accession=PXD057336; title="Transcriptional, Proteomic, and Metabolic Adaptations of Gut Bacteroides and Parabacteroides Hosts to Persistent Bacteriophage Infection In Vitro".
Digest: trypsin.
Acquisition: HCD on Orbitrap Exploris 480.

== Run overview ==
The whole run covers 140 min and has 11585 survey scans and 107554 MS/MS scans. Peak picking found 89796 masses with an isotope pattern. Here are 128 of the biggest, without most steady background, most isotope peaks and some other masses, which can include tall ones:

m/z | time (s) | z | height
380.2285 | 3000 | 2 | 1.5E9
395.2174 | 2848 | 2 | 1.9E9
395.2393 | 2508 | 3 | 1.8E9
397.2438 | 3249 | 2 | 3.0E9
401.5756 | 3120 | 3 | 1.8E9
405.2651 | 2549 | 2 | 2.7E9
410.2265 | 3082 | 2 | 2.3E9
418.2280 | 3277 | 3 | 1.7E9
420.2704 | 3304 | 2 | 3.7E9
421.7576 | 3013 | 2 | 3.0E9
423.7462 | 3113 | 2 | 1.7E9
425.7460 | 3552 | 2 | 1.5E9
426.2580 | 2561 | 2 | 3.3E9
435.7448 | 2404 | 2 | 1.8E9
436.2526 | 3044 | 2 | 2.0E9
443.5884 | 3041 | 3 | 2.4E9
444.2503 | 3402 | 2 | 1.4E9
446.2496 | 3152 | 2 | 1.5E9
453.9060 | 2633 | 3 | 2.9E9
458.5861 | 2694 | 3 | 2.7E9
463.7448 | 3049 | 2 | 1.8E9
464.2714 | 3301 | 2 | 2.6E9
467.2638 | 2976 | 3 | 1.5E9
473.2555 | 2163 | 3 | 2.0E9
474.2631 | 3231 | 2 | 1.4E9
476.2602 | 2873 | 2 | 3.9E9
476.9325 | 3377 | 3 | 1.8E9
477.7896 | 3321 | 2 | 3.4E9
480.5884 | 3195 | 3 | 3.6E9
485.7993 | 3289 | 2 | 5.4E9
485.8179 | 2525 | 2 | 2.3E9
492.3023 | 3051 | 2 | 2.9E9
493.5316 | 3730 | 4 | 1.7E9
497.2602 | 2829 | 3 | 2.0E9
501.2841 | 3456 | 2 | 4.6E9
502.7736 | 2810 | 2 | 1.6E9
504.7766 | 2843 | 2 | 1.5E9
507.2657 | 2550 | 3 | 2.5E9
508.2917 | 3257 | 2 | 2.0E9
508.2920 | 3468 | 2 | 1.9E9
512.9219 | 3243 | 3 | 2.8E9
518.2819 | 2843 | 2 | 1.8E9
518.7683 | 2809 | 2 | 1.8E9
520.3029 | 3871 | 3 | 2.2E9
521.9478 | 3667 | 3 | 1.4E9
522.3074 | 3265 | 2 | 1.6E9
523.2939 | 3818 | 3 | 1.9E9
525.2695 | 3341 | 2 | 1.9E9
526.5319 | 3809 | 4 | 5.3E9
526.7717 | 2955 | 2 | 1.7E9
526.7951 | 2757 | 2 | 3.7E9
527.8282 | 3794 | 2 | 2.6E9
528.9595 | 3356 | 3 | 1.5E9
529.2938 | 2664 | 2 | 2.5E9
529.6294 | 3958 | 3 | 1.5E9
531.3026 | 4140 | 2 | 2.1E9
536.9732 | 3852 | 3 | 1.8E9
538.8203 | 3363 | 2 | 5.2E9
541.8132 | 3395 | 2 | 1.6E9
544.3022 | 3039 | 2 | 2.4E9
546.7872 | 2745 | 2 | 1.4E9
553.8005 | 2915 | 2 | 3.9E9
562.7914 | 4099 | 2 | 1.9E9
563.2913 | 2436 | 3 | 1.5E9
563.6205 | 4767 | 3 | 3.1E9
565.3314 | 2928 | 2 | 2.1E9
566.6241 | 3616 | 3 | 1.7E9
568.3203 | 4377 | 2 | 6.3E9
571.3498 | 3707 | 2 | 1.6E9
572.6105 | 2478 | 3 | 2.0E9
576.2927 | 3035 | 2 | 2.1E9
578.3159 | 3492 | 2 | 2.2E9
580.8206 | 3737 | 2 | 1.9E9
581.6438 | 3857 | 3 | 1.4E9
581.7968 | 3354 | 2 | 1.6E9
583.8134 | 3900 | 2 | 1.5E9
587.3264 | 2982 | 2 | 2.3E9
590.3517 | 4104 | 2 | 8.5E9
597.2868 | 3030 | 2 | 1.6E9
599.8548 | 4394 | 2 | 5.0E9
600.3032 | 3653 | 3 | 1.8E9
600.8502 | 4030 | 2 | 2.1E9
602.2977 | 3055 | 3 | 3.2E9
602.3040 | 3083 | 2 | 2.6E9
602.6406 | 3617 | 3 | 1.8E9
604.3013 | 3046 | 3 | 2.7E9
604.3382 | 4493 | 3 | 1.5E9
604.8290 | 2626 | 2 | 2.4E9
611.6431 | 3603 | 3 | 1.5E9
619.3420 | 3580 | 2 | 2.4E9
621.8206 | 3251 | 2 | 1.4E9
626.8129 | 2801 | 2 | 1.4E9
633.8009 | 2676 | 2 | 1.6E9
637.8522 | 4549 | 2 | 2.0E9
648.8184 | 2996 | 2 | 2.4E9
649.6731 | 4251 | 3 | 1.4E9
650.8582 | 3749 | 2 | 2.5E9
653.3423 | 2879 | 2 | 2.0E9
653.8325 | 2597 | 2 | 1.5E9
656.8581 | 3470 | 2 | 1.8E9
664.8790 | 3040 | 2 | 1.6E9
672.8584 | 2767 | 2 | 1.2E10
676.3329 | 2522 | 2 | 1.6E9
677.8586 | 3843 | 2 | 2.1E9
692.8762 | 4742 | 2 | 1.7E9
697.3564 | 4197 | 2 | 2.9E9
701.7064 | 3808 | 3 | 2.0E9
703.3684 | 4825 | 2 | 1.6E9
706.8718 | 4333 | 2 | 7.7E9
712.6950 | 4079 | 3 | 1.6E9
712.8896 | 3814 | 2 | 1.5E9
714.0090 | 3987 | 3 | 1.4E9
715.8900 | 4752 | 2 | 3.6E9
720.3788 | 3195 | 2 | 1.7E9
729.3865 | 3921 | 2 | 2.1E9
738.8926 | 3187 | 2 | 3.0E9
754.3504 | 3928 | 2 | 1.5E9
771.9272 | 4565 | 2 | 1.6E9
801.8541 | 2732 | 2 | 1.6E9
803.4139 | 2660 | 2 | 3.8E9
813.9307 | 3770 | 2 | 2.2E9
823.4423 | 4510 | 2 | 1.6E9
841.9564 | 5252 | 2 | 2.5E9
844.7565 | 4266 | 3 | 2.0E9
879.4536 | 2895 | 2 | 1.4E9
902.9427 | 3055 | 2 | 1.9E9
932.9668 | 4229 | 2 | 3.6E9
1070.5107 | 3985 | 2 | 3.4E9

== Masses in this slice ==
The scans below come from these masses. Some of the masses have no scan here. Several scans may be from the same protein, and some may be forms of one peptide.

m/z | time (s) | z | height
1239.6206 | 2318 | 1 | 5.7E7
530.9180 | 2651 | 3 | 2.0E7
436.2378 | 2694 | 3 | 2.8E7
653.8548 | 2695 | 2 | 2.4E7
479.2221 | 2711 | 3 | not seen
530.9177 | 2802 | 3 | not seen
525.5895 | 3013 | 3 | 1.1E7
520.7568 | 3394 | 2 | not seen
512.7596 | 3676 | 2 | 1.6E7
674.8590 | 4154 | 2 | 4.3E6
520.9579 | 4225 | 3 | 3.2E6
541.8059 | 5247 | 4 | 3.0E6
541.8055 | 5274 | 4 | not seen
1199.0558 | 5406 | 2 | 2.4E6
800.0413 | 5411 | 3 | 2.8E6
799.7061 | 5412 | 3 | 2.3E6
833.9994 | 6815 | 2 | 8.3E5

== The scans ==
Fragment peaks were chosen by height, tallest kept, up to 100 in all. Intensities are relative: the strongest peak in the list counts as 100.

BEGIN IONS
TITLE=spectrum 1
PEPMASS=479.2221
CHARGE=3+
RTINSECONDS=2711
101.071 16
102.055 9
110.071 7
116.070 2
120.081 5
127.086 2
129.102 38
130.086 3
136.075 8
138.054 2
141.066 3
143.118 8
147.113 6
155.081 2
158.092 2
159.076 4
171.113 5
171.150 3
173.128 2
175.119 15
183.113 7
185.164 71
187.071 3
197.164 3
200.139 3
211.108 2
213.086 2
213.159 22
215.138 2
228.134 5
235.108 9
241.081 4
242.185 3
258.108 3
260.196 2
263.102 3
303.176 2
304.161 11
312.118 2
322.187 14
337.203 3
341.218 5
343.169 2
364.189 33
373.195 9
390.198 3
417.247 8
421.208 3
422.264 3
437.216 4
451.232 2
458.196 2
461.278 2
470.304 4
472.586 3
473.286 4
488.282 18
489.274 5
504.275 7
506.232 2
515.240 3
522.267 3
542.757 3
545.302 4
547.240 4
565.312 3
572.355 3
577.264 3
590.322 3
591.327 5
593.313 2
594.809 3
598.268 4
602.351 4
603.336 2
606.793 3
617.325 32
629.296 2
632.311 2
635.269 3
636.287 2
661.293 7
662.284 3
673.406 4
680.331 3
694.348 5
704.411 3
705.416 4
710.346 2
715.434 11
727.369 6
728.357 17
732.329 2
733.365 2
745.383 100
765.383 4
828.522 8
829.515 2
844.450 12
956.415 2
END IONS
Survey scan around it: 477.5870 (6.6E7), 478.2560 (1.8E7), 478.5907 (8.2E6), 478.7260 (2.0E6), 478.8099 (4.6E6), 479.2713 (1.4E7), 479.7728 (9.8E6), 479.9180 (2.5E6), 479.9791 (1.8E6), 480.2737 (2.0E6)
Peak labels: 175.12 [y1 +R] | 322.19 [y2 +F] | 451.23 [y3 +E] | 522.27 [y4 +A] | 680.33 [y6 +SA] | 956.42 [y8 +EM[+15.9949]] | 547.24 [y9^2 +H] | 661.29 [y11^2 +PM] | 158.09 [y1-NH3] | 515.24 [y9-CH4SO^2] | 102.06 [Imm-E] | 110.07 [Imm-H] | 120.08 [Imm-F]
Possible peptides:
1) IPMHEM[+15.9949]SAAEFR isolated at M+1 (prob. 90%)

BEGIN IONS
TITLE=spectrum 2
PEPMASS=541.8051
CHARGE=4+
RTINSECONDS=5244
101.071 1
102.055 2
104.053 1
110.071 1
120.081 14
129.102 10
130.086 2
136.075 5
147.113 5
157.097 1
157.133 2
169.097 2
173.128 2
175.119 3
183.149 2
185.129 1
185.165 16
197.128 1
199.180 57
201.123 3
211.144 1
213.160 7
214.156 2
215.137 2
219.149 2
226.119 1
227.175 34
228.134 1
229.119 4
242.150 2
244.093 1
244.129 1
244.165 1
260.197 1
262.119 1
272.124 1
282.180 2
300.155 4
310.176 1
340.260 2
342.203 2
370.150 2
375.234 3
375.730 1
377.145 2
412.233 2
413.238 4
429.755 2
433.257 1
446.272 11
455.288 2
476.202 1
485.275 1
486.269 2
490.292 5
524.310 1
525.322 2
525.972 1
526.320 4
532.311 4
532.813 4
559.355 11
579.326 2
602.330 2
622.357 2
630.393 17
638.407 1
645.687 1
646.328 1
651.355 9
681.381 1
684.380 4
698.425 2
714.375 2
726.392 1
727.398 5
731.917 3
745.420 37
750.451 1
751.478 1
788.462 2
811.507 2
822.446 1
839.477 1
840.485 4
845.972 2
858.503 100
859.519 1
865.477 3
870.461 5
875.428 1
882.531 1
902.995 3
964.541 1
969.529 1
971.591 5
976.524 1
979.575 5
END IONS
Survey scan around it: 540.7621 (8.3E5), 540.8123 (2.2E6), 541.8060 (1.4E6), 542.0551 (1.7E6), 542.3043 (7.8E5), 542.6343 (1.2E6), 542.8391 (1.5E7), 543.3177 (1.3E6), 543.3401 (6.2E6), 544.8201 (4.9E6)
Peak labels: 147.11 [y1 +K] | 310.18 [y2 +Y] | 622.36 [y6] | 750.45 [y7 +K] | 375.73 [y7^2] | 865.48 [y8 +D] | 964.54 [y9 +V] | 731.92 [y13^2] | 788.46 [y14^2 +I] | 525.97 [y14^3] | 845.97 [y15^2 +D] | 903.00 [y16^2 +N] | 602.33 [y16^3] | 976.52 [y17^2 +F] | 651.36 [y17^3] | 684.38 [y18^3 +V] | 213.16 [b2 +IV] | 129.10 [y1-H2O] | 130.09 [y1-NH3] | 185.17 [a2] | 101.07 [Imm-Q] | 102.06 [Imm-E] | 120.08 [Imm-F] | 136.08 [Imm-Y]
Possible peptides:
1) IVFNDIKQELVDKGIAAYK (prob. 50%)
2) IVFNDIKQELVDKGLAAYK (prob. 50%)
These differ only by I and L, which have the same mass.

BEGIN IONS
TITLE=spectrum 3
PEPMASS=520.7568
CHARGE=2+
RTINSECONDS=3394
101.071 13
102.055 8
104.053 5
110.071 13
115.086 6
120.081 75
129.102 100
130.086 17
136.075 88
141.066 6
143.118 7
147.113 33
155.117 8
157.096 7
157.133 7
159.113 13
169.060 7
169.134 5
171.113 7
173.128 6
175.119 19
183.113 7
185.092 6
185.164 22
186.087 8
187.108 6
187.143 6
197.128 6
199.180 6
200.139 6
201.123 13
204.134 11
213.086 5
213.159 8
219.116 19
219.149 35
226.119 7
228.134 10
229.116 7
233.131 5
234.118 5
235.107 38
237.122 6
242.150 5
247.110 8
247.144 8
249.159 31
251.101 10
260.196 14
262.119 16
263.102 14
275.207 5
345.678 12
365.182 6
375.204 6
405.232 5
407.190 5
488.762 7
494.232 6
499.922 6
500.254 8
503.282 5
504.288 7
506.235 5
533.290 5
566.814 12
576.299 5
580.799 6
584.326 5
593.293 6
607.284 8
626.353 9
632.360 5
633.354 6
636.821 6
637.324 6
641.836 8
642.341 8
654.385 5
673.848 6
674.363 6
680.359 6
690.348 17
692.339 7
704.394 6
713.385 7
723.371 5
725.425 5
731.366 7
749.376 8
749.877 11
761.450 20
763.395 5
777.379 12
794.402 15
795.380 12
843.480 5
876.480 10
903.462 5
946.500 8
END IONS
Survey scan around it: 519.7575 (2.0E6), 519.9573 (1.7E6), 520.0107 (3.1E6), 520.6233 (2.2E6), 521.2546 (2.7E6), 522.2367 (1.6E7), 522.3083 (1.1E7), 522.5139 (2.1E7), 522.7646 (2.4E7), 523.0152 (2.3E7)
Peak labels: 147.11 [y1 +K] | 204.13 [y2 +G] | 533.29 [y5 +SLE] | 680.36 [y6 +F] | 794.40 [y7 +N] | 247.11 [b2 +M[+15.9949]V] | 129.10 [y1-H2O] | 130.09 [y1-NH3] | 187.11 [y2-NH3] | 777.38 [y7-NH3] | 183.11 [b2-CH4SO] | 219.12 [a2] | 102.06 [Imm-E] | 104.05 [Imm-M] | 120.08 [Imm-F]
Possible peptides:
1) M[+15.9949]VNFSLEGK (prob. 99%)

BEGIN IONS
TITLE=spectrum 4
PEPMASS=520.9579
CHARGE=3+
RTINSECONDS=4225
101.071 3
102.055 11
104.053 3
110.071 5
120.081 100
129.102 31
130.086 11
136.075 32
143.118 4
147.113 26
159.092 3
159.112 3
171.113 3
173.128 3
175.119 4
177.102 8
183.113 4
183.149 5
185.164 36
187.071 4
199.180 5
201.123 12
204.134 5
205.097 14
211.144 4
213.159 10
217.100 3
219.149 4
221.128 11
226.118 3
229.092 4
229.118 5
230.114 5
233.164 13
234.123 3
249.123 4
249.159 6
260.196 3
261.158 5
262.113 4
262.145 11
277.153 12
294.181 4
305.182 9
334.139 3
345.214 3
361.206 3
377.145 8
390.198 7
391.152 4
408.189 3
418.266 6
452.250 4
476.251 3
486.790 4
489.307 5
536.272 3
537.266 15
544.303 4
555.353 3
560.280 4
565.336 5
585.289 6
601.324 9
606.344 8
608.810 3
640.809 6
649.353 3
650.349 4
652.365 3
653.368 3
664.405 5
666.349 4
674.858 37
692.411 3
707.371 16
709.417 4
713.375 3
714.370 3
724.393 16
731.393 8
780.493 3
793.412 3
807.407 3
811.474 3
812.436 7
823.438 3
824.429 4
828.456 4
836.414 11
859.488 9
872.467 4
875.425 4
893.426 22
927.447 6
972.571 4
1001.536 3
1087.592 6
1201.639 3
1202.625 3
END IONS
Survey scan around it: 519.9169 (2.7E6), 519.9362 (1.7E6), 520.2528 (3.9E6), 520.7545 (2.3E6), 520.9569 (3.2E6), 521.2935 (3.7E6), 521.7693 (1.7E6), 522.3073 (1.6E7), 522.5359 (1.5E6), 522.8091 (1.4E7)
Peak labels: 147.11 [y1 +K] | 361.21 [y3 +VD] | 731.39 [y6 +QEL] | 859.49 [y7 +K] | 972.57 [y8 +I] | 486.79 [y8^2] | 1201.64 [y10 +ND] | 601.32 [y10^2] | 674.86 [y11^2 +F] | 724.39 [y12^2 +V] | 213.16 [b2 +IV] | 129.10 [y1-H2O] | 130.09 [y1-NH3] | 713.38 [y6-H2O] | 714.37 [y6-NH3] | 666.35 [y11-NH3^2] | 185.16 [a2] | 377.15 [internal FND] | 101.07 [Imm-Q] | 102.06 [Imm-E] | 120.08 [Imm-F]
Possible peptides:
1) IVFNDIKQELVDK (prob. 99%)
Probably mixed in: FGEGIFGADK, charge 2, m/z 520.76; its peaks: 205.10 [b2] | 334.14 [b3] | 390.20 [y4] | 537.27 [y5] | 650.35 [y6] | 707.37 [y7] | 836.41 [y8]

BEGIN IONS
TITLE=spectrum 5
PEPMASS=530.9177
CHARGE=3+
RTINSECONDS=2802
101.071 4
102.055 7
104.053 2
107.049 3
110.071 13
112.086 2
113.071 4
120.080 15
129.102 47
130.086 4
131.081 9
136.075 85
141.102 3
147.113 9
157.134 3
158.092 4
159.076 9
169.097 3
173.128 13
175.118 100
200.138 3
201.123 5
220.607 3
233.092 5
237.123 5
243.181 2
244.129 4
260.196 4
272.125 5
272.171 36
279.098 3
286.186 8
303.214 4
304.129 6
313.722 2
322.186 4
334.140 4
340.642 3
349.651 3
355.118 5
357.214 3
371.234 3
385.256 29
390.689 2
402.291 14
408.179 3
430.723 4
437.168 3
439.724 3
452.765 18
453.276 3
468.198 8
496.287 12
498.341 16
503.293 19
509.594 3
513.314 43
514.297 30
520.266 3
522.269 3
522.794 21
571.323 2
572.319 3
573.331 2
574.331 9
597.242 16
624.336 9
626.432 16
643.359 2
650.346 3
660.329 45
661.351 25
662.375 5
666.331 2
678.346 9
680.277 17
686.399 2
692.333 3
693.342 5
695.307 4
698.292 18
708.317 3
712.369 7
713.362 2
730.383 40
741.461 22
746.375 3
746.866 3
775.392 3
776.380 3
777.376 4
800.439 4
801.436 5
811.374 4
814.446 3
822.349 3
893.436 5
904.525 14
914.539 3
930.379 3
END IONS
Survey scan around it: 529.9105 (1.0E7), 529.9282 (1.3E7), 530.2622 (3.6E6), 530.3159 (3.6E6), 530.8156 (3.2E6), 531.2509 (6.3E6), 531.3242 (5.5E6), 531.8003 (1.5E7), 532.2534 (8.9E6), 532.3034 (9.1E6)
Peak labels: 175.12 [y1 +R] | 322.19 [y2 +F] | 522.27 [y4 +AE] | 811.37 [y7 +MSA] | 390.69 [b6^2] | 158.09 [y1-NH3] | 102.06 [Imm-E] | 104.05 [Imm-M] | 110.07 [Imm-H] | 112.09 [Imm-R-NH3] | 120.08 [Imm-F]
Possible peptides:
1) RIPM[+15.9949]HEMSAAEFR (prob. 60%)
2) RIPMHEM[+15.9949]SAAEFR (prob. 10%)
The doubt is over which residue is modified.
Probably mixed in: GTYDKIPIR, charge 2, m/z 531.80; its peaks: 159.08 [b2] | 385.26 [y3] | 437.17 [b4] | 498.34 [y4] | 626.43 [y5] | 678.35 [b6] | 741.46 [y6] | 775.39 [b7] | 904.53 [y7]

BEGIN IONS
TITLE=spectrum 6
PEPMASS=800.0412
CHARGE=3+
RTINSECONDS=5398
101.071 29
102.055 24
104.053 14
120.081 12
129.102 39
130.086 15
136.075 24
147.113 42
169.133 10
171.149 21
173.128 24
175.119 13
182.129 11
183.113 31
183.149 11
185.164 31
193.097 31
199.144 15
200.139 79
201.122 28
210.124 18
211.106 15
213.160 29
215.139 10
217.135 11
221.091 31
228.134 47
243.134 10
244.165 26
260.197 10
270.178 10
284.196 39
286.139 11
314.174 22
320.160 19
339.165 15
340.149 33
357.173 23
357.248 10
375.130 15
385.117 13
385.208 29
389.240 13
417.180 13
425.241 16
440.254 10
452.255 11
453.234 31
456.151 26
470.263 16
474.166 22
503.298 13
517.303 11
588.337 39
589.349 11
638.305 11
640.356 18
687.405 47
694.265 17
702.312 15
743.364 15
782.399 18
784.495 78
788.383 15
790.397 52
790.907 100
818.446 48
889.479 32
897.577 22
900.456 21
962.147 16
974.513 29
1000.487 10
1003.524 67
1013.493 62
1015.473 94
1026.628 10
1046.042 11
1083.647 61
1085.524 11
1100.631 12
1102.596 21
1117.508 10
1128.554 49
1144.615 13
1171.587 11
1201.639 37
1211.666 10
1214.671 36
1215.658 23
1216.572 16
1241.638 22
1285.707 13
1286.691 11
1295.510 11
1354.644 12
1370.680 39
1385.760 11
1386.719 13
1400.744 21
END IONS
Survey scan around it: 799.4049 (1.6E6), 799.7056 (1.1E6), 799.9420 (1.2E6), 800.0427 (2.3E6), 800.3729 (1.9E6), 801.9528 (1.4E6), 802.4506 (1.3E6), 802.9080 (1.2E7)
Peak labels: 147.11 [y1 +K] | 389.24 [y3 +IE] | 517.30 [y4 +Q] | 588.34 [y5 +A] | 687.41 [y6 +V] | 818.45 [y7 +M] | 889.48 [y8 +A] | 1003.52 [y9 +N] | 1102.60 [y10 +V] | 221.09 [b2 +GY] | 320.16 [b3 +V] | 1295.51 [b11] | 129.10 [y1-H2O] | 130.09 [y1-NH3] | 193.10 [a2] | 101.07 [Imm-Q] | 102.06 [Imm-E] | 104.05 [Imm-M] | 136.08 [Imm-Y]
Possible peptides:
1) GYVC[+57.0215]DVTNEEQVNAMVAQIEK isolated at M+1 (prob. 98%)

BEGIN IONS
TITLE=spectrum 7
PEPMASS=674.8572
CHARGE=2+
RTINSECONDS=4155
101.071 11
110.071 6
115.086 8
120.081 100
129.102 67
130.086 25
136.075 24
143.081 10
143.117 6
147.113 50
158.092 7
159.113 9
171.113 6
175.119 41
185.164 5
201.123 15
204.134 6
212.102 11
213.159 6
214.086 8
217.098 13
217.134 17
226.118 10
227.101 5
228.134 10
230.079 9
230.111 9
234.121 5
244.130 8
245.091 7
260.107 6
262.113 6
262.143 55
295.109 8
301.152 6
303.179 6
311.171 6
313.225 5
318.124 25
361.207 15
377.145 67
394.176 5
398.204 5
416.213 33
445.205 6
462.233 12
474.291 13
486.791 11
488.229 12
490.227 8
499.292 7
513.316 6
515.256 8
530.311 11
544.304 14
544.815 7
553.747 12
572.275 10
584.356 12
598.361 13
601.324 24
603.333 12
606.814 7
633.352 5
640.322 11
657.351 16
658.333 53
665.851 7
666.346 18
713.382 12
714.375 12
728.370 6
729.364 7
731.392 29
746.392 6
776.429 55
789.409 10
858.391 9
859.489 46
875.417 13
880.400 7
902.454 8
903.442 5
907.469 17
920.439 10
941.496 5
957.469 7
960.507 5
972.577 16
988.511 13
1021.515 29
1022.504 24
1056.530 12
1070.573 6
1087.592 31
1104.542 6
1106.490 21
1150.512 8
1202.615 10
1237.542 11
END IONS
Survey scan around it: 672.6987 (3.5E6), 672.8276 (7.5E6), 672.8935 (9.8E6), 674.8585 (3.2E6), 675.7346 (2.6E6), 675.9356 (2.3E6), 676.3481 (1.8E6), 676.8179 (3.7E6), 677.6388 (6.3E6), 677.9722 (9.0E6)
Compared with scan 4, the neutral mass is about 212.15 Da lighter. The peaks in common include scan 4's y1, y3, y6, y7, y8, y8^2 and y10^2.
Peak labels: 147.11 [y1 +K] | 262.14 [y2 +D] | 361.21 [y3 +V] | 474.29 [y4 +L] | 603.33 [y5 +E] | 731.39 [y6 +Q] | 859.49 [y7 +K] | 972.58 [y8 +I] | 486.79 [y8^2] | 544.30 [y9^2 +D] | 601.32 [y10^2 +N] | 377.15 [b3 +FND] | 490.23 [b4 +I] | 746.39 [b6 +KQ] | 875.42 [b7 +E] | 988.51 [b8 +L] | 1087.59 [b9 +V] | 1202.62 [b10 +D] | 129.10 [y1-H2O] | 130.09 [y1-NH3] | 244.13 [y2-H2O] | 713.38 [y6-H2O] | 714.38 [y6-NH3] | 1070.57 [y9-NH3] | 245.09 [b2-NH3] | 301.15 [b5-NH3^2] | 728.37 [b6-H2O] | 729.36 [b6-NH3] | 858.39 [b7-NH3] | 234.12 [a2] | 462.23 [a4] | 665.85 [p-H2O^2] | 666.35 [p-NH3^2] | 185.16 [internal LV-CO] | 213.16 [internal LV] | 230.08 [internal ND] | 101.07 [Imm-Q] | 120.08 [Imm-F]
Possible peptides:
1) FNDIKQELVDK (prob. 99%)

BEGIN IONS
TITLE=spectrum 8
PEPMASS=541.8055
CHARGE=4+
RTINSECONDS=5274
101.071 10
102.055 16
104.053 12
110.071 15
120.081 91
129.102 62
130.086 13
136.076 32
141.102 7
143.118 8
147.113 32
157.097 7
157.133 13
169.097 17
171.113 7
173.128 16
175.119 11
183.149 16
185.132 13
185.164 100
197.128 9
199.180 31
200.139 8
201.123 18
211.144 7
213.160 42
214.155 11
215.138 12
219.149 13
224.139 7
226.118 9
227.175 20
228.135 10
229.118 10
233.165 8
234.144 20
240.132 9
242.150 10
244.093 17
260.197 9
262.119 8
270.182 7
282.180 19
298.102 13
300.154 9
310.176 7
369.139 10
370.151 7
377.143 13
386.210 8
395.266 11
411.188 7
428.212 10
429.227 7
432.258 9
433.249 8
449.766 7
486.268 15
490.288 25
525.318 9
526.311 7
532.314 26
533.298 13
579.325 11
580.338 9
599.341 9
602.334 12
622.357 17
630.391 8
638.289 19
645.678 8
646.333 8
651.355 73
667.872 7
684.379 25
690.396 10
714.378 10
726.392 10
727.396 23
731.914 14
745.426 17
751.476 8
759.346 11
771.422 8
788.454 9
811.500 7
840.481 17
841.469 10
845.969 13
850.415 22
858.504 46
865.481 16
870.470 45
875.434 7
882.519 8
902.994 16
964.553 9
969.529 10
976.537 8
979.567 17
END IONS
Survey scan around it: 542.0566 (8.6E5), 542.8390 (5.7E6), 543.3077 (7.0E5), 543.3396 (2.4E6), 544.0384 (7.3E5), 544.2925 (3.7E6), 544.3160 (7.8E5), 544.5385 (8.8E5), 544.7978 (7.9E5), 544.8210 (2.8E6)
Peak labels: 147.11 [y1 +K] | 310.18 [y2 +Y] | 622.36 [y6] | 865.48 [y8 +DK] | 433.25 [y8^2] | 964.55 [y9 +V] | 667.87 [y12^2 +QEL] | 731.91 [y13^2 +K] | 788.45 [y14^2 +I] | 845.97 [y15^2 +D] | 902.99 [y16^2 +N] | 602.33 [y16^3] | 976.54 [y17^2 +F] | 651.36 [y17^3] | 684.38 [y18^3 +V] | 213.16 [b2 +IV] | 129.10 [y1-H2O] | 130.09 [y1-NH3] | 185.16 [a2] | 242.15 [internal GIA] | 377.14 [internal FND] | 101.07 [Imm-Q] | 102.06 [Imm-E] | 120.08 [Imm-F] | 136.08 [Imm-Y]
Possible peptides:
1) IVFNDIKQELVDKGIAAYK (prob. 50%)
2) IVFNDIKQELVDKGLAAYK (prob. 50%)
These differ only by I and L, which have the same mass.

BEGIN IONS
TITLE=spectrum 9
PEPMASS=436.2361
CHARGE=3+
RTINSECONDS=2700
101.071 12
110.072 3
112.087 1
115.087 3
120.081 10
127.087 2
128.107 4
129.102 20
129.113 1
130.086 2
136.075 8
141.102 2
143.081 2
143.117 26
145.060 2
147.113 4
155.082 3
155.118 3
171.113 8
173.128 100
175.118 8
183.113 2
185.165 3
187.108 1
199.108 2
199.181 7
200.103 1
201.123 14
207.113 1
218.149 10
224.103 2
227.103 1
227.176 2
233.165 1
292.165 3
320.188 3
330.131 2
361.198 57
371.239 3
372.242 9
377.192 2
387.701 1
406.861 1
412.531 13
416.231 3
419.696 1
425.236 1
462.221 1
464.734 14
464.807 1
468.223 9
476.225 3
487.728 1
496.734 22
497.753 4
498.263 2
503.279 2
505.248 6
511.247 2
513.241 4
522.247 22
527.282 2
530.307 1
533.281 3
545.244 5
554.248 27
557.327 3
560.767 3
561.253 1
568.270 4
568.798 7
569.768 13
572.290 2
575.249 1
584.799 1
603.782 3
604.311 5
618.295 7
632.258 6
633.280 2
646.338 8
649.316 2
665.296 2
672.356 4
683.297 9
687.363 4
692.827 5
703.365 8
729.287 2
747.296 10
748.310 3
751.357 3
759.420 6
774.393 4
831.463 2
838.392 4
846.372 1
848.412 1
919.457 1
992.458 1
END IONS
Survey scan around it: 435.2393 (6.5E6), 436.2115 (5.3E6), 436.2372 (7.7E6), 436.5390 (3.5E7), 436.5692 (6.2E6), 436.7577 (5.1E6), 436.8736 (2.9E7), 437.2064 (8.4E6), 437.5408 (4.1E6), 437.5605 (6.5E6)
Peak labels: 147.11 [y1 +K] | 218.15 [y2 +A] | 503.28 [y5 +GID] | 703.37 [y7 +AE] | 831.46 [y8 +K] | 416.23 [y8^2] | 533.28 [y10^2 +AY] | 568.80 [y11^2 +A] | 171.11 [b2 +GI] | 129.10 [y1-H2O] | 130.09 [y1-NH3] | 201.12 [y2-NH3] | 572.29 [b12-NH3^2] | 143.12 [a2] | 136.08 [Imm-Y]
Possible peptides:
1) GIAAYKAEGIDAK (prob. 50%)
2) GLAAYKAEGIDAK (prob. 50%)
These differ only by I and L, which have the same mass.

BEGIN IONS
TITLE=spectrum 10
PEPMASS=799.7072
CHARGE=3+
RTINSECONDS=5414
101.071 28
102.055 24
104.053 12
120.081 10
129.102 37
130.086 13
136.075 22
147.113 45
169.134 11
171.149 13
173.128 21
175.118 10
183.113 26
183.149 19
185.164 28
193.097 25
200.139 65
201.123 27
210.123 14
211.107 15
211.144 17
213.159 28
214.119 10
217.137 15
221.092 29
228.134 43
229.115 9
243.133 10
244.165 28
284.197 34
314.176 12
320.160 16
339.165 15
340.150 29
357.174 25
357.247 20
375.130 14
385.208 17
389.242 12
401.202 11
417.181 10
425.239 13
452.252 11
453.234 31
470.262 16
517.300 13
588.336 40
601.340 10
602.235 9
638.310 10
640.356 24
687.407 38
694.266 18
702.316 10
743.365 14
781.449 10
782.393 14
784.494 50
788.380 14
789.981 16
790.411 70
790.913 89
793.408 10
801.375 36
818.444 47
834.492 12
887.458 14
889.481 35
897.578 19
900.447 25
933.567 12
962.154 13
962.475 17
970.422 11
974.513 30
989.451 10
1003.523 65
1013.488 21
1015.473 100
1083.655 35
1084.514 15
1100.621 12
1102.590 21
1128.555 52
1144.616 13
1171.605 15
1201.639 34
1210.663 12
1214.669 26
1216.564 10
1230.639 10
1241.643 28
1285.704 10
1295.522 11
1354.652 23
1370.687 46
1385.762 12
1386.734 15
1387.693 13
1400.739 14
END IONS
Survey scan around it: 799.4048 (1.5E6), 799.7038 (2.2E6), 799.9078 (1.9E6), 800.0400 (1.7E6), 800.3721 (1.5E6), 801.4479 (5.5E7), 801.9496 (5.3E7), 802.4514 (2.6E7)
Peak labels: 147.11 [y1 +K] | 389.24 [y3 +IE] | 517.30 [y4 +Q] | 588.34 [y5 +A] | 687.41 [y6 +V] | 818.44 [y7 +M] | 889.48 [y8 +A] | 1003.52 [y9 +N] | 1102.59 [y10 +V] | 221.09 [b2 +GY] | 320.16 [b3 +V] | 1295.52 [b11] | 129.10 [y1-H2O] | 130.09 [y1-NH3] | 193.10 [a2] | 101.07 [Imm-Q] | 102.06 [Imm-E] | 104.05 [Imm-M] | 136.08 [Imm-Y]
Possible peptides:
1) GYVC[+57.0215]DVTNEEQVNAMVAQIEK (prob. 99%)
Probably mixed in: QVELIDVYNDYVK, charge 2, m/z 799.41; its peaks: 228.13 [b2] | 357.17 [b3] | 470.26 [b4] | 638.31 [y5] | 801.38 [y6] | 900.45 [y7] | 1015.47 [y8] | 1128.56 [y9] | 1241.64 [y10] | 1370.69 [y11]

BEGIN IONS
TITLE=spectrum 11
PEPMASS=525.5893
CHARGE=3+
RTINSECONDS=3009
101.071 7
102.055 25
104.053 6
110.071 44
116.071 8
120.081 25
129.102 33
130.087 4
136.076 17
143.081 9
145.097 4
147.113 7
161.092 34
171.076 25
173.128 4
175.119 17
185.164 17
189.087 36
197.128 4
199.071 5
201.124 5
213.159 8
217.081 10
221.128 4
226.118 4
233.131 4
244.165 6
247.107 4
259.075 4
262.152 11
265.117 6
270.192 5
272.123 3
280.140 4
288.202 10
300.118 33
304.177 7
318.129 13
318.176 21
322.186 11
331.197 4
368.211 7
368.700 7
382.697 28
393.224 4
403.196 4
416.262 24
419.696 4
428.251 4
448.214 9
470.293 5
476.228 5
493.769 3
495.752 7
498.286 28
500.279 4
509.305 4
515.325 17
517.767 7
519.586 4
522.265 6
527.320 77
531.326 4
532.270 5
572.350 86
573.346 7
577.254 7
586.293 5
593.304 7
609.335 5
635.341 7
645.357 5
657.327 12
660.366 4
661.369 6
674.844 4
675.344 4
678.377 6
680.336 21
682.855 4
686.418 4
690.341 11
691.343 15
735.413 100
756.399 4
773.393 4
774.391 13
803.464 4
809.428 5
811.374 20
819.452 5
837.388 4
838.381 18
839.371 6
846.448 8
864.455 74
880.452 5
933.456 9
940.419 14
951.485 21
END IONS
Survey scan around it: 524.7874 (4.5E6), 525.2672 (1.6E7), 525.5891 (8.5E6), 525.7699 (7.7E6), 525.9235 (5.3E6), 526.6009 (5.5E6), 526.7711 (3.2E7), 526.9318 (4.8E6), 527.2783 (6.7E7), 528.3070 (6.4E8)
Peak labels: 175.12 [y1 +R] | 322.19 [y2 +F] | 226.12 [y3^2 +E] | 522.27 [y4 +A] | 593.30 [y5 +A] | 680.34 [y6 +S] | 811.37 [y7 +M] | 940.42 [y8 +E] | 270.19 [b2 +RI] | 498.29 [b4 +PM] | 635.34 [b5 +H] | 318.18 [b5^2] | 382.70 [b6^2 +E] | 448.21 [b7^2 +M] | 304.18 [y2-H2O] | 470.29 [a4] | 519.59 [p-H2O^3] | 272.12 [internal AAE] | 102.06 [Imm-E] | 104.05 [Imm-M] | 110.07 [Imm-H] | 120.08 [Imm-F]
Possible peptides:
1) RIPMHEMSAAEFR (prob. 99%)

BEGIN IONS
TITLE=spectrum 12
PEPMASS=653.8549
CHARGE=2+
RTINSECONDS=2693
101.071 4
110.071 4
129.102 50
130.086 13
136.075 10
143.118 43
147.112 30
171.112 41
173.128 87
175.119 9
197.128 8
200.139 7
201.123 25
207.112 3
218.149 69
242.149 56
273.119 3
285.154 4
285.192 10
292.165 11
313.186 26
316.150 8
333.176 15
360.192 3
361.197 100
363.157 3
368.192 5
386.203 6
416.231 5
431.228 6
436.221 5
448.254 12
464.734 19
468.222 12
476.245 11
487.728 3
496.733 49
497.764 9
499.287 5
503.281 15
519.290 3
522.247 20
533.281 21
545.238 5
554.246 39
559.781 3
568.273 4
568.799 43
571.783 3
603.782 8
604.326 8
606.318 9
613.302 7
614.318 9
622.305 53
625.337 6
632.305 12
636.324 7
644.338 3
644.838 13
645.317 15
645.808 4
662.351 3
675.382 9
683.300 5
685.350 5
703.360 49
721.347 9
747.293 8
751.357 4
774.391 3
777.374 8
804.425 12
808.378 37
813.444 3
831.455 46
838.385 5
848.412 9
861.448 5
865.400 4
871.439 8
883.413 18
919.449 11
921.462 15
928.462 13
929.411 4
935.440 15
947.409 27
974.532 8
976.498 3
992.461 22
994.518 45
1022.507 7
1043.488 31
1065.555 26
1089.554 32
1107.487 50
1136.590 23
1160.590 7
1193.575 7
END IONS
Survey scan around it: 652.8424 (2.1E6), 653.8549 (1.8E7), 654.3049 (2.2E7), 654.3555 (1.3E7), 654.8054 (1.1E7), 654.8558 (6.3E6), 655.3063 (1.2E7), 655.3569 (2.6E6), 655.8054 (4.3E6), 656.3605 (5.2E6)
Peak labels: 147.11 [y1 +K] | 218.15 [y2 +A] | 333.18 [y3 +D] | 503.28 [y5 +GI] | 703.36 [y7 +AE] | 831.46 [y8 +K] | 416.23 [y8^2] | 994.52 [y9 +Y] | 497.76 [y9^2] | 1065.56 [y10 +A] | 533.28 [y10^2] | 1136.59 [y11 +A] | 568.80 [y11^2] | 625.34 [y12^2 +I] | 171.11 [b2 +GI] | 242.15 [b3 +A] | 313.19 [b4 +A] | 476.25 [b5 +Y] | 675.38 [b7 +KA] | 804.43 [b8 +E] | 861.45 [b9 +G] | 431.23 [b9^2] | 974.53 [b10 +I] | 1089.55 [b11 +D] | 1160.59 [b12 +A] | 129.10 [y1-H2O] | 130.09 [y1-NH3] | 200.14 [y2-H2O] | 201.12 [y2-NH3] | 316.15 [y3-NH3] | 614.32 [y6-H2O] | 685.35 [y7-H2O] | 813.44 [y8-H2O] | 143.12 [a2] | 285.19 [a4] | 448.25 [a5] | 292.17 [internal YK] | 136.08 [Imm-Y]
Possible peptides:
1) GIAAYKAEGIDAK (prob. 50%)
2) GLAAYKAEGIDAK (prob. 50%)
These differ only by I and L, which have the same mass.
Probably mixed in: IGNTLSDSGTVSR, charge 2, m/z 653.83; its peaks: 175.12 [y1] | 285.15 [b3] | 386.20 [b4] | 499.29 [b5] | 519.29 [y5] | 606.32 [y6] | 721.35 [y7] | 808.38 [y8] | 921.46 [y9] | 1022.51 [y10] | 1193.58 [y12]

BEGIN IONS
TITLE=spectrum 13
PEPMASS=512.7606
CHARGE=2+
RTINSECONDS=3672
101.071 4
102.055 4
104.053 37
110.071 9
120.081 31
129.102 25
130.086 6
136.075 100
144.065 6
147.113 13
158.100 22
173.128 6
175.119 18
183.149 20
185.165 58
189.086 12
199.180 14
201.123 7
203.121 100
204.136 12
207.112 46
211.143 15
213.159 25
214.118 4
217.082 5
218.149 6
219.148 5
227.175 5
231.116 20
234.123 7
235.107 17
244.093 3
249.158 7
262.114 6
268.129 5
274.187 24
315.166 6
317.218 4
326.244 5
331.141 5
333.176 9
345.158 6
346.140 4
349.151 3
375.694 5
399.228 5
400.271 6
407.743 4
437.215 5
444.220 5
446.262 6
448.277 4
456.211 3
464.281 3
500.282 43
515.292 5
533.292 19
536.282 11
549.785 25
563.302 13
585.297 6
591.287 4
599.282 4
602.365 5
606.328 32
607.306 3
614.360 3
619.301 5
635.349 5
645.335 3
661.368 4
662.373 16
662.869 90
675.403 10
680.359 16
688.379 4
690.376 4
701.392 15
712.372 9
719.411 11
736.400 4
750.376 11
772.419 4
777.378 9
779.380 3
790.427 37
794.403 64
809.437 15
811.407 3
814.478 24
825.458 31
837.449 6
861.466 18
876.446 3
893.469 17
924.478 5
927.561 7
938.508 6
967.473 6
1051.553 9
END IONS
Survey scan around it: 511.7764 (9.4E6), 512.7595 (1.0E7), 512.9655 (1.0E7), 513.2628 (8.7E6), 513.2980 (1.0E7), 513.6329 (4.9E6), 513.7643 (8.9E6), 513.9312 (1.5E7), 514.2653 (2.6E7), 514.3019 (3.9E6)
Compared with scan 3, the neutral mass is about 15.99 Da lighter. Recurring here: scan 3's y1, y2, y5, y6 and y7. Shifted by that mass: scan 3's b2 to 231.12.
Peak labels: 147.11 [y1 +K] | 204.14 [y2 +G] | 333.18 [y3 +E] | 446.26 [y4 +L] | 533.29 [y5 +S] | 680.36 [y6 +F] | 794.40 [y7 +N] | 893.47 [y8 +V] | 231.12 [b2 +MV] | 345.16 [b3 +N] | 129.10 [y1-H2O] | 130.09 [y1-NH3] | 315.17 [y3-H2O] | 777.38 [y7-NH3] | 876.45 [y8-NH3] | 203.12 [a2] | 331.14 [internal NFS-H2O] | 349.15 [internal NFS] | 102.06 [Imm-E] | 104.05 [Imm-M] | 120.08 [Imm-F]
Possible peptides:
1) MVNFSLEGK (prob. 99%)
Probably mixed in: KAQEAGITTVVFDR, charge 3, m/z 512.28; its peaks: 175.12 [y1] | 437.22 [y3] | 536.28 [y4] | 585.30 [b6] | 635.35 [y5] | 736.40 [y6] | 837.45 [y7]

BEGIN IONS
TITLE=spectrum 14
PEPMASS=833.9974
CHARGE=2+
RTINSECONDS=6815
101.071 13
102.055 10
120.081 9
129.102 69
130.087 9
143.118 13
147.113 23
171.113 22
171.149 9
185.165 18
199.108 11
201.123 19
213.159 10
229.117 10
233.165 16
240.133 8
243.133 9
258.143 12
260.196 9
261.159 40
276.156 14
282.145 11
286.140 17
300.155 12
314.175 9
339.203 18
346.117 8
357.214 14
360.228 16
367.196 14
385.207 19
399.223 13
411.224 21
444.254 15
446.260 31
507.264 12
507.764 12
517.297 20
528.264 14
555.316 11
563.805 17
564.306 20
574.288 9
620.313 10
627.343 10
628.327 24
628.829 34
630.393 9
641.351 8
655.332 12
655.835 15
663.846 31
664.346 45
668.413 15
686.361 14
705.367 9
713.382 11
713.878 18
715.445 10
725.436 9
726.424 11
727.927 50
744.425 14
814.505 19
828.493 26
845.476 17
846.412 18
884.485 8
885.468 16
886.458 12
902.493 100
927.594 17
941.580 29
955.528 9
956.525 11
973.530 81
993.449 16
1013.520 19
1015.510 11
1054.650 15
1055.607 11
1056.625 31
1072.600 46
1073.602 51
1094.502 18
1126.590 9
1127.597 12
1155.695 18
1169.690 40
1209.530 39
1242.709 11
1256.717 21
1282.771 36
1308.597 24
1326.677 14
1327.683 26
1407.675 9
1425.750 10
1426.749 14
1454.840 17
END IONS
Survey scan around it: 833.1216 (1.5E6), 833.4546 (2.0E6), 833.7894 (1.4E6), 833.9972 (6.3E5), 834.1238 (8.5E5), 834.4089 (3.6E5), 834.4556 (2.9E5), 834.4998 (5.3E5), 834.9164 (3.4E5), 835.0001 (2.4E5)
Peak labels: 147.11 [y1 +K] | 260.20 [y2 +I] | 828.49 [y8] | 941.58 [y9 +L] | 1169.69 [y11 +DI] | 1282.77 [y12 +I] | 229.12 [b2 +EV] | 286.14 [b3 +G] | 385.21 [b4 +V] | 129.10 [y1-H2O] | 130.09 [y1-NH3] | 367.20 [b4-H2O] | 102.06 [a1] | 201.12 [a2] | 258.14 [a3] | 357.21 [a4]
Possible peptides:
1) EVGVIDILVNNAGIIK (prob. 90%)
Probably mixed in: KLANQLGC[+57.0215]QLEAVVAGTNLAGIEK, charge 3, m/z 833.12; its peaks: 276.16 [y2] | 446.26 [y4] | 517.30 [y5] | 668.41 [b6] | 744.43 [y7] | 845.48 [y8] | 902.49 [y9] | 973.53 [y10] | 1013.52 [b9] | 1072.60 [y11] | 1242.71 [y13] | 1326.68 [b12] | 1425.75 [b13]

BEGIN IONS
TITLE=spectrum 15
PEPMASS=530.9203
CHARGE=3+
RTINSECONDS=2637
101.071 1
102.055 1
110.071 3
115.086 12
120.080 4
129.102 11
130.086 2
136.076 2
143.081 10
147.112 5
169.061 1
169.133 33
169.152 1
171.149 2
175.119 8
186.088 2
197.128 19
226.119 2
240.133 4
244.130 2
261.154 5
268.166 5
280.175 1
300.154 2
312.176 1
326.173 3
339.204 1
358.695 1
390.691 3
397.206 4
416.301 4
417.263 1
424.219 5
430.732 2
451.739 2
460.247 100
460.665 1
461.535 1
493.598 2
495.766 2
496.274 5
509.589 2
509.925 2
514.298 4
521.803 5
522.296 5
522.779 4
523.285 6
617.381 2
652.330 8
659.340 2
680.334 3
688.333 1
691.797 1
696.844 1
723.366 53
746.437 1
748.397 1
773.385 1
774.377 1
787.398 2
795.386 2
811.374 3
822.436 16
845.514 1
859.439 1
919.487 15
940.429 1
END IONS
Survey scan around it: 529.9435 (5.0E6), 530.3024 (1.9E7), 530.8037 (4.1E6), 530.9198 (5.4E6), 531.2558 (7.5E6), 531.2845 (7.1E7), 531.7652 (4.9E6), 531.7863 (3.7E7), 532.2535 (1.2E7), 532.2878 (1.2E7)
Compared with scan 11, the neutral mass is about 15.99 Da heavier. The peaks in common include scan 11's y1, y3^2, y6, y7 and y8. Shifted by that mass, divided by the ion's charge: scan 11's b5^2 to 326.17, b6^2 to 390.69.
Peak labels: 175.12 [y1 +R] | 226.12 [y3^2 +EF] | 680.33 [y6 +SAA] | 811.37 [y7 +M] | 940.43 [y8 +E] | 326.17 [b5^2] | 390.69 [b6^2 +E] | 496.27 [b4-H2O] | 509.59 [p-CH4SO^3] | 102.06 [Imm-E] | 110.07 [Imm-H] | 120.08 [Imm-F] | 509.93 [p-CH4SO^3+i]
Possible peptides:
1) RIPM[+15.9949]HEMSAAEFR (prob. 90%)
Probably mixed in: AAPVAEVYNK, charge 2, m/z 531.28; its peaks: 143.08 [b2] | 147.11 [y1] | 240.13 [b3] | 261.15 [y2] | 339.20 [b4] | 424.22 [y3] | 523.29 [y4] | 652.33 [y5] | 723.37 [y6] | 822.44 [y7] | 919.49 [y8]

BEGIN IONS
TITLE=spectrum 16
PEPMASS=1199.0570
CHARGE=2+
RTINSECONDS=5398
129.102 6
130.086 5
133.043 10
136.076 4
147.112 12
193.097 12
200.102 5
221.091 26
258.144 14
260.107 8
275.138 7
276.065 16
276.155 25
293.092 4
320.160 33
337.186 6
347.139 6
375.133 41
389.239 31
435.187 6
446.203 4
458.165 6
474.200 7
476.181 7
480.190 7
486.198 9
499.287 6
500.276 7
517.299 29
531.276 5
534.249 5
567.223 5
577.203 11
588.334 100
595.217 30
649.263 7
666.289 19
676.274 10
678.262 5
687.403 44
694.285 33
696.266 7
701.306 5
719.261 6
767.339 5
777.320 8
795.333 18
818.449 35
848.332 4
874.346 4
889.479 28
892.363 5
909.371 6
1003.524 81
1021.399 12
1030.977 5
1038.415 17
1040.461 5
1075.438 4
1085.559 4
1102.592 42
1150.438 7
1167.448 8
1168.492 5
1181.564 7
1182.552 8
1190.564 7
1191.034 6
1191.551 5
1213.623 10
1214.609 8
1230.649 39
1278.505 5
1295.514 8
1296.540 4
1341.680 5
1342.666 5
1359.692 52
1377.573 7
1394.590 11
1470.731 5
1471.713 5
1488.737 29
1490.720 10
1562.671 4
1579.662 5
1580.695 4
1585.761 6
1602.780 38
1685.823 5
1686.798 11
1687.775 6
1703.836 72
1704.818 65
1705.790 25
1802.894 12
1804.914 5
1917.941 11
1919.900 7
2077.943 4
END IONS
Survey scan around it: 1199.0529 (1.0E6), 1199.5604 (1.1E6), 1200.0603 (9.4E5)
The same neutral mass as scan 10, in a different charge state and at about the same time. Shared peaks include scan 10's y3, y4, y5, y6, y7, y8, y9 and y10.
Peak labels: 147.11 [y1 +K] | 276.16 [y2 +E] | 389.24 [y3 +I] | 517.30 [y4 +Q] | 588.33 [y5 +A] | 687.40 [y6 +V] | 818.45 [y7 +M] | 889.48 [y8 +A] | 1003.52 [y9 +N] | 1102.59 [y10 +V] | 1230.65 [y11 +Q] | 1359.69 [y12 +E] | 1488.74 [y13 +E] | 1602.78 [y14 +N] | 1703.84 [y15 +T] | 1802.89 [y16 +V] | 2077.94 [y18 +C[+57.0215]D] | 221.09 [b2 +GY] | 320.16 [b3 +V] | 480.19 [b4 +C[+57.0215]] | 595.22 [b5 +D] | 694.29 [b6 +V] | 795.33 [b7 +T] | 909.37 [b8 +N] | 1038.42 [b9 +E] | 1295.51 [b11 +EQ] | 1394.59 [b12 +V] | 1579.66 [b14 +NA] | 129.10 [y1-H2O] | 130.09 [y1-NH3] | 258.14 [y2-H2O] | 499.29 [y4-H2O] | 500.28 [y4-NH3] | 1085.56 [y10-NH3] | 1213.62 [y11-NH3] | 1341.68 [y12-H2O] | 1342.67 [y12-NH3] | 1470.73 [y13-H2O] | 1471.71 [y13-NH3] | 1585.76 [y14-NH3] | 1685.82 [y15-H2O] | 1686.80 [y15-NH3] | 577.20 [b5-H2O] | 676.27 [b6-H2O] | 777.32 [b7-H2O] | 1021.40 [b9-NH3] | 1150.44 [b10-NH3] | 1377.57 [b12-NH3] | 193.10 [a2] | 567.22 [a5] | 666.29 [a6] | 767.34 [a7] | 200.10 [internal AQ] | 260.11 [internal VC[+57.0215]] | 276.07 [internal C[+57.0215]D] | 375.13 [internal VC[+57.0215]D] | 474.20 [internal VC[+57.0215]DV] | 476.18 [internal C[+57.0215]DVT] | 133.04 [Imm-C(cam)] | 136.08 [Imm-Y]
Possible peptides:
1) GYVC[+57.0215]DVTNEEQVNAMVAQIEK (prob. 99%)

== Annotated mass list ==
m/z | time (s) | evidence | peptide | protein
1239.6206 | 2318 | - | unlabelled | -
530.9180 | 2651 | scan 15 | RIPM[+15.9949]HEMSAAEFR | Gluconate 5-dehydrogenase (A0A412YBI6)
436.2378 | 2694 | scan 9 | GIAAYKAEGIDAK (I or L uncertain) | Gluconate 5-dehydrogenase (A0A412YBI6)
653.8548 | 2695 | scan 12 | GIAAYKAEGIDAK (I or L uncertain) | Gluconate 5-dehydrogenase (A0A412YBI6)
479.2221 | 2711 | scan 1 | IPMHEM[+15.9949]SAAEFR isolated at M+1 | Gluconate 5-dehydrogenase (A0A412YBI6)
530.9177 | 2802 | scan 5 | RIPM[+15.9949]HEMSAAEFR (uncertain) | Gluconate 5-dehydrogenase (A0A412YBI6), if the peptide is right
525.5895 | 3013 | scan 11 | RIPMHEMSAAEFR | Gluconate 5-dehydrogenase (A0A412YBI6)
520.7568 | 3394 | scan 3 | M[+15.9949]VNFSLEGK | Gluconate 5-dehydrogenase (A0A412YBI6)
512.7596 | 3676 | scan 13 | MVNFSLEGK | Gluconate 5-dehydrogenase (A0A412YBI6)
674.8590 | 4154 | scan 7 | FNDIKQELVDK | Gluconate 5-dehydrogenase (A0A412YBI6)
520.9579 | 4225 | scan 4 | IVFNDIKQELVDK | Gluconate 5-dehydrogenase (A0A412YBI6)
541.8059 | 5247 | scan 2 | IVFNDIKQELVDKGIAAYK (I or L uncertain) | Gluconate 5-dehydrogenase (A0A412YBI6)
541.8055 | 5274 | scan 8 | IVFNDIKQELVDKGIAAYK (I or L uncertain) | Gluconate 5-dehydrogenase (A0A412YBI6)
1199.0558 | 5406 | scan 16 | GYVC[+57.0215]DVTNEEQVNAMVAQIEK | Gluconate 5-dehydrogenase (A0A412YBI6)
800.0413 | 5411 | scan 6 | GYVC[+57.0215]DVTNEEQVNAMVAQIEK isolated at M+1 | Gluconate 5-dehydrogenase (A0A412YBI6)
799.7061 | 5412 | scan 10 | GYVC[+57.0215]DVTNEEQVNAMVAQIEK | Gluconate 5-dehydrogenase (A0A412YBI6)
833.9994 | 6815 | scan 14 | EVGVIDILVNNAGIIK | Gluconate 5-dehydrogenase (A0A412YBI6)

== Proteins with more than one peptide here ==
- Scans 1, 2, 3, 4, 6, 7, 8, 9, 10, 11, 12, 13, 14, 15 and 16: 9 peptides of Gluconate 5-dehydrogenase (DWW10_09635, A0A412YBI6, Bacteroides intestinalis). These scans cover residues 1-9 and 35-110 of its 264 residues. Scan 5 may belong here too.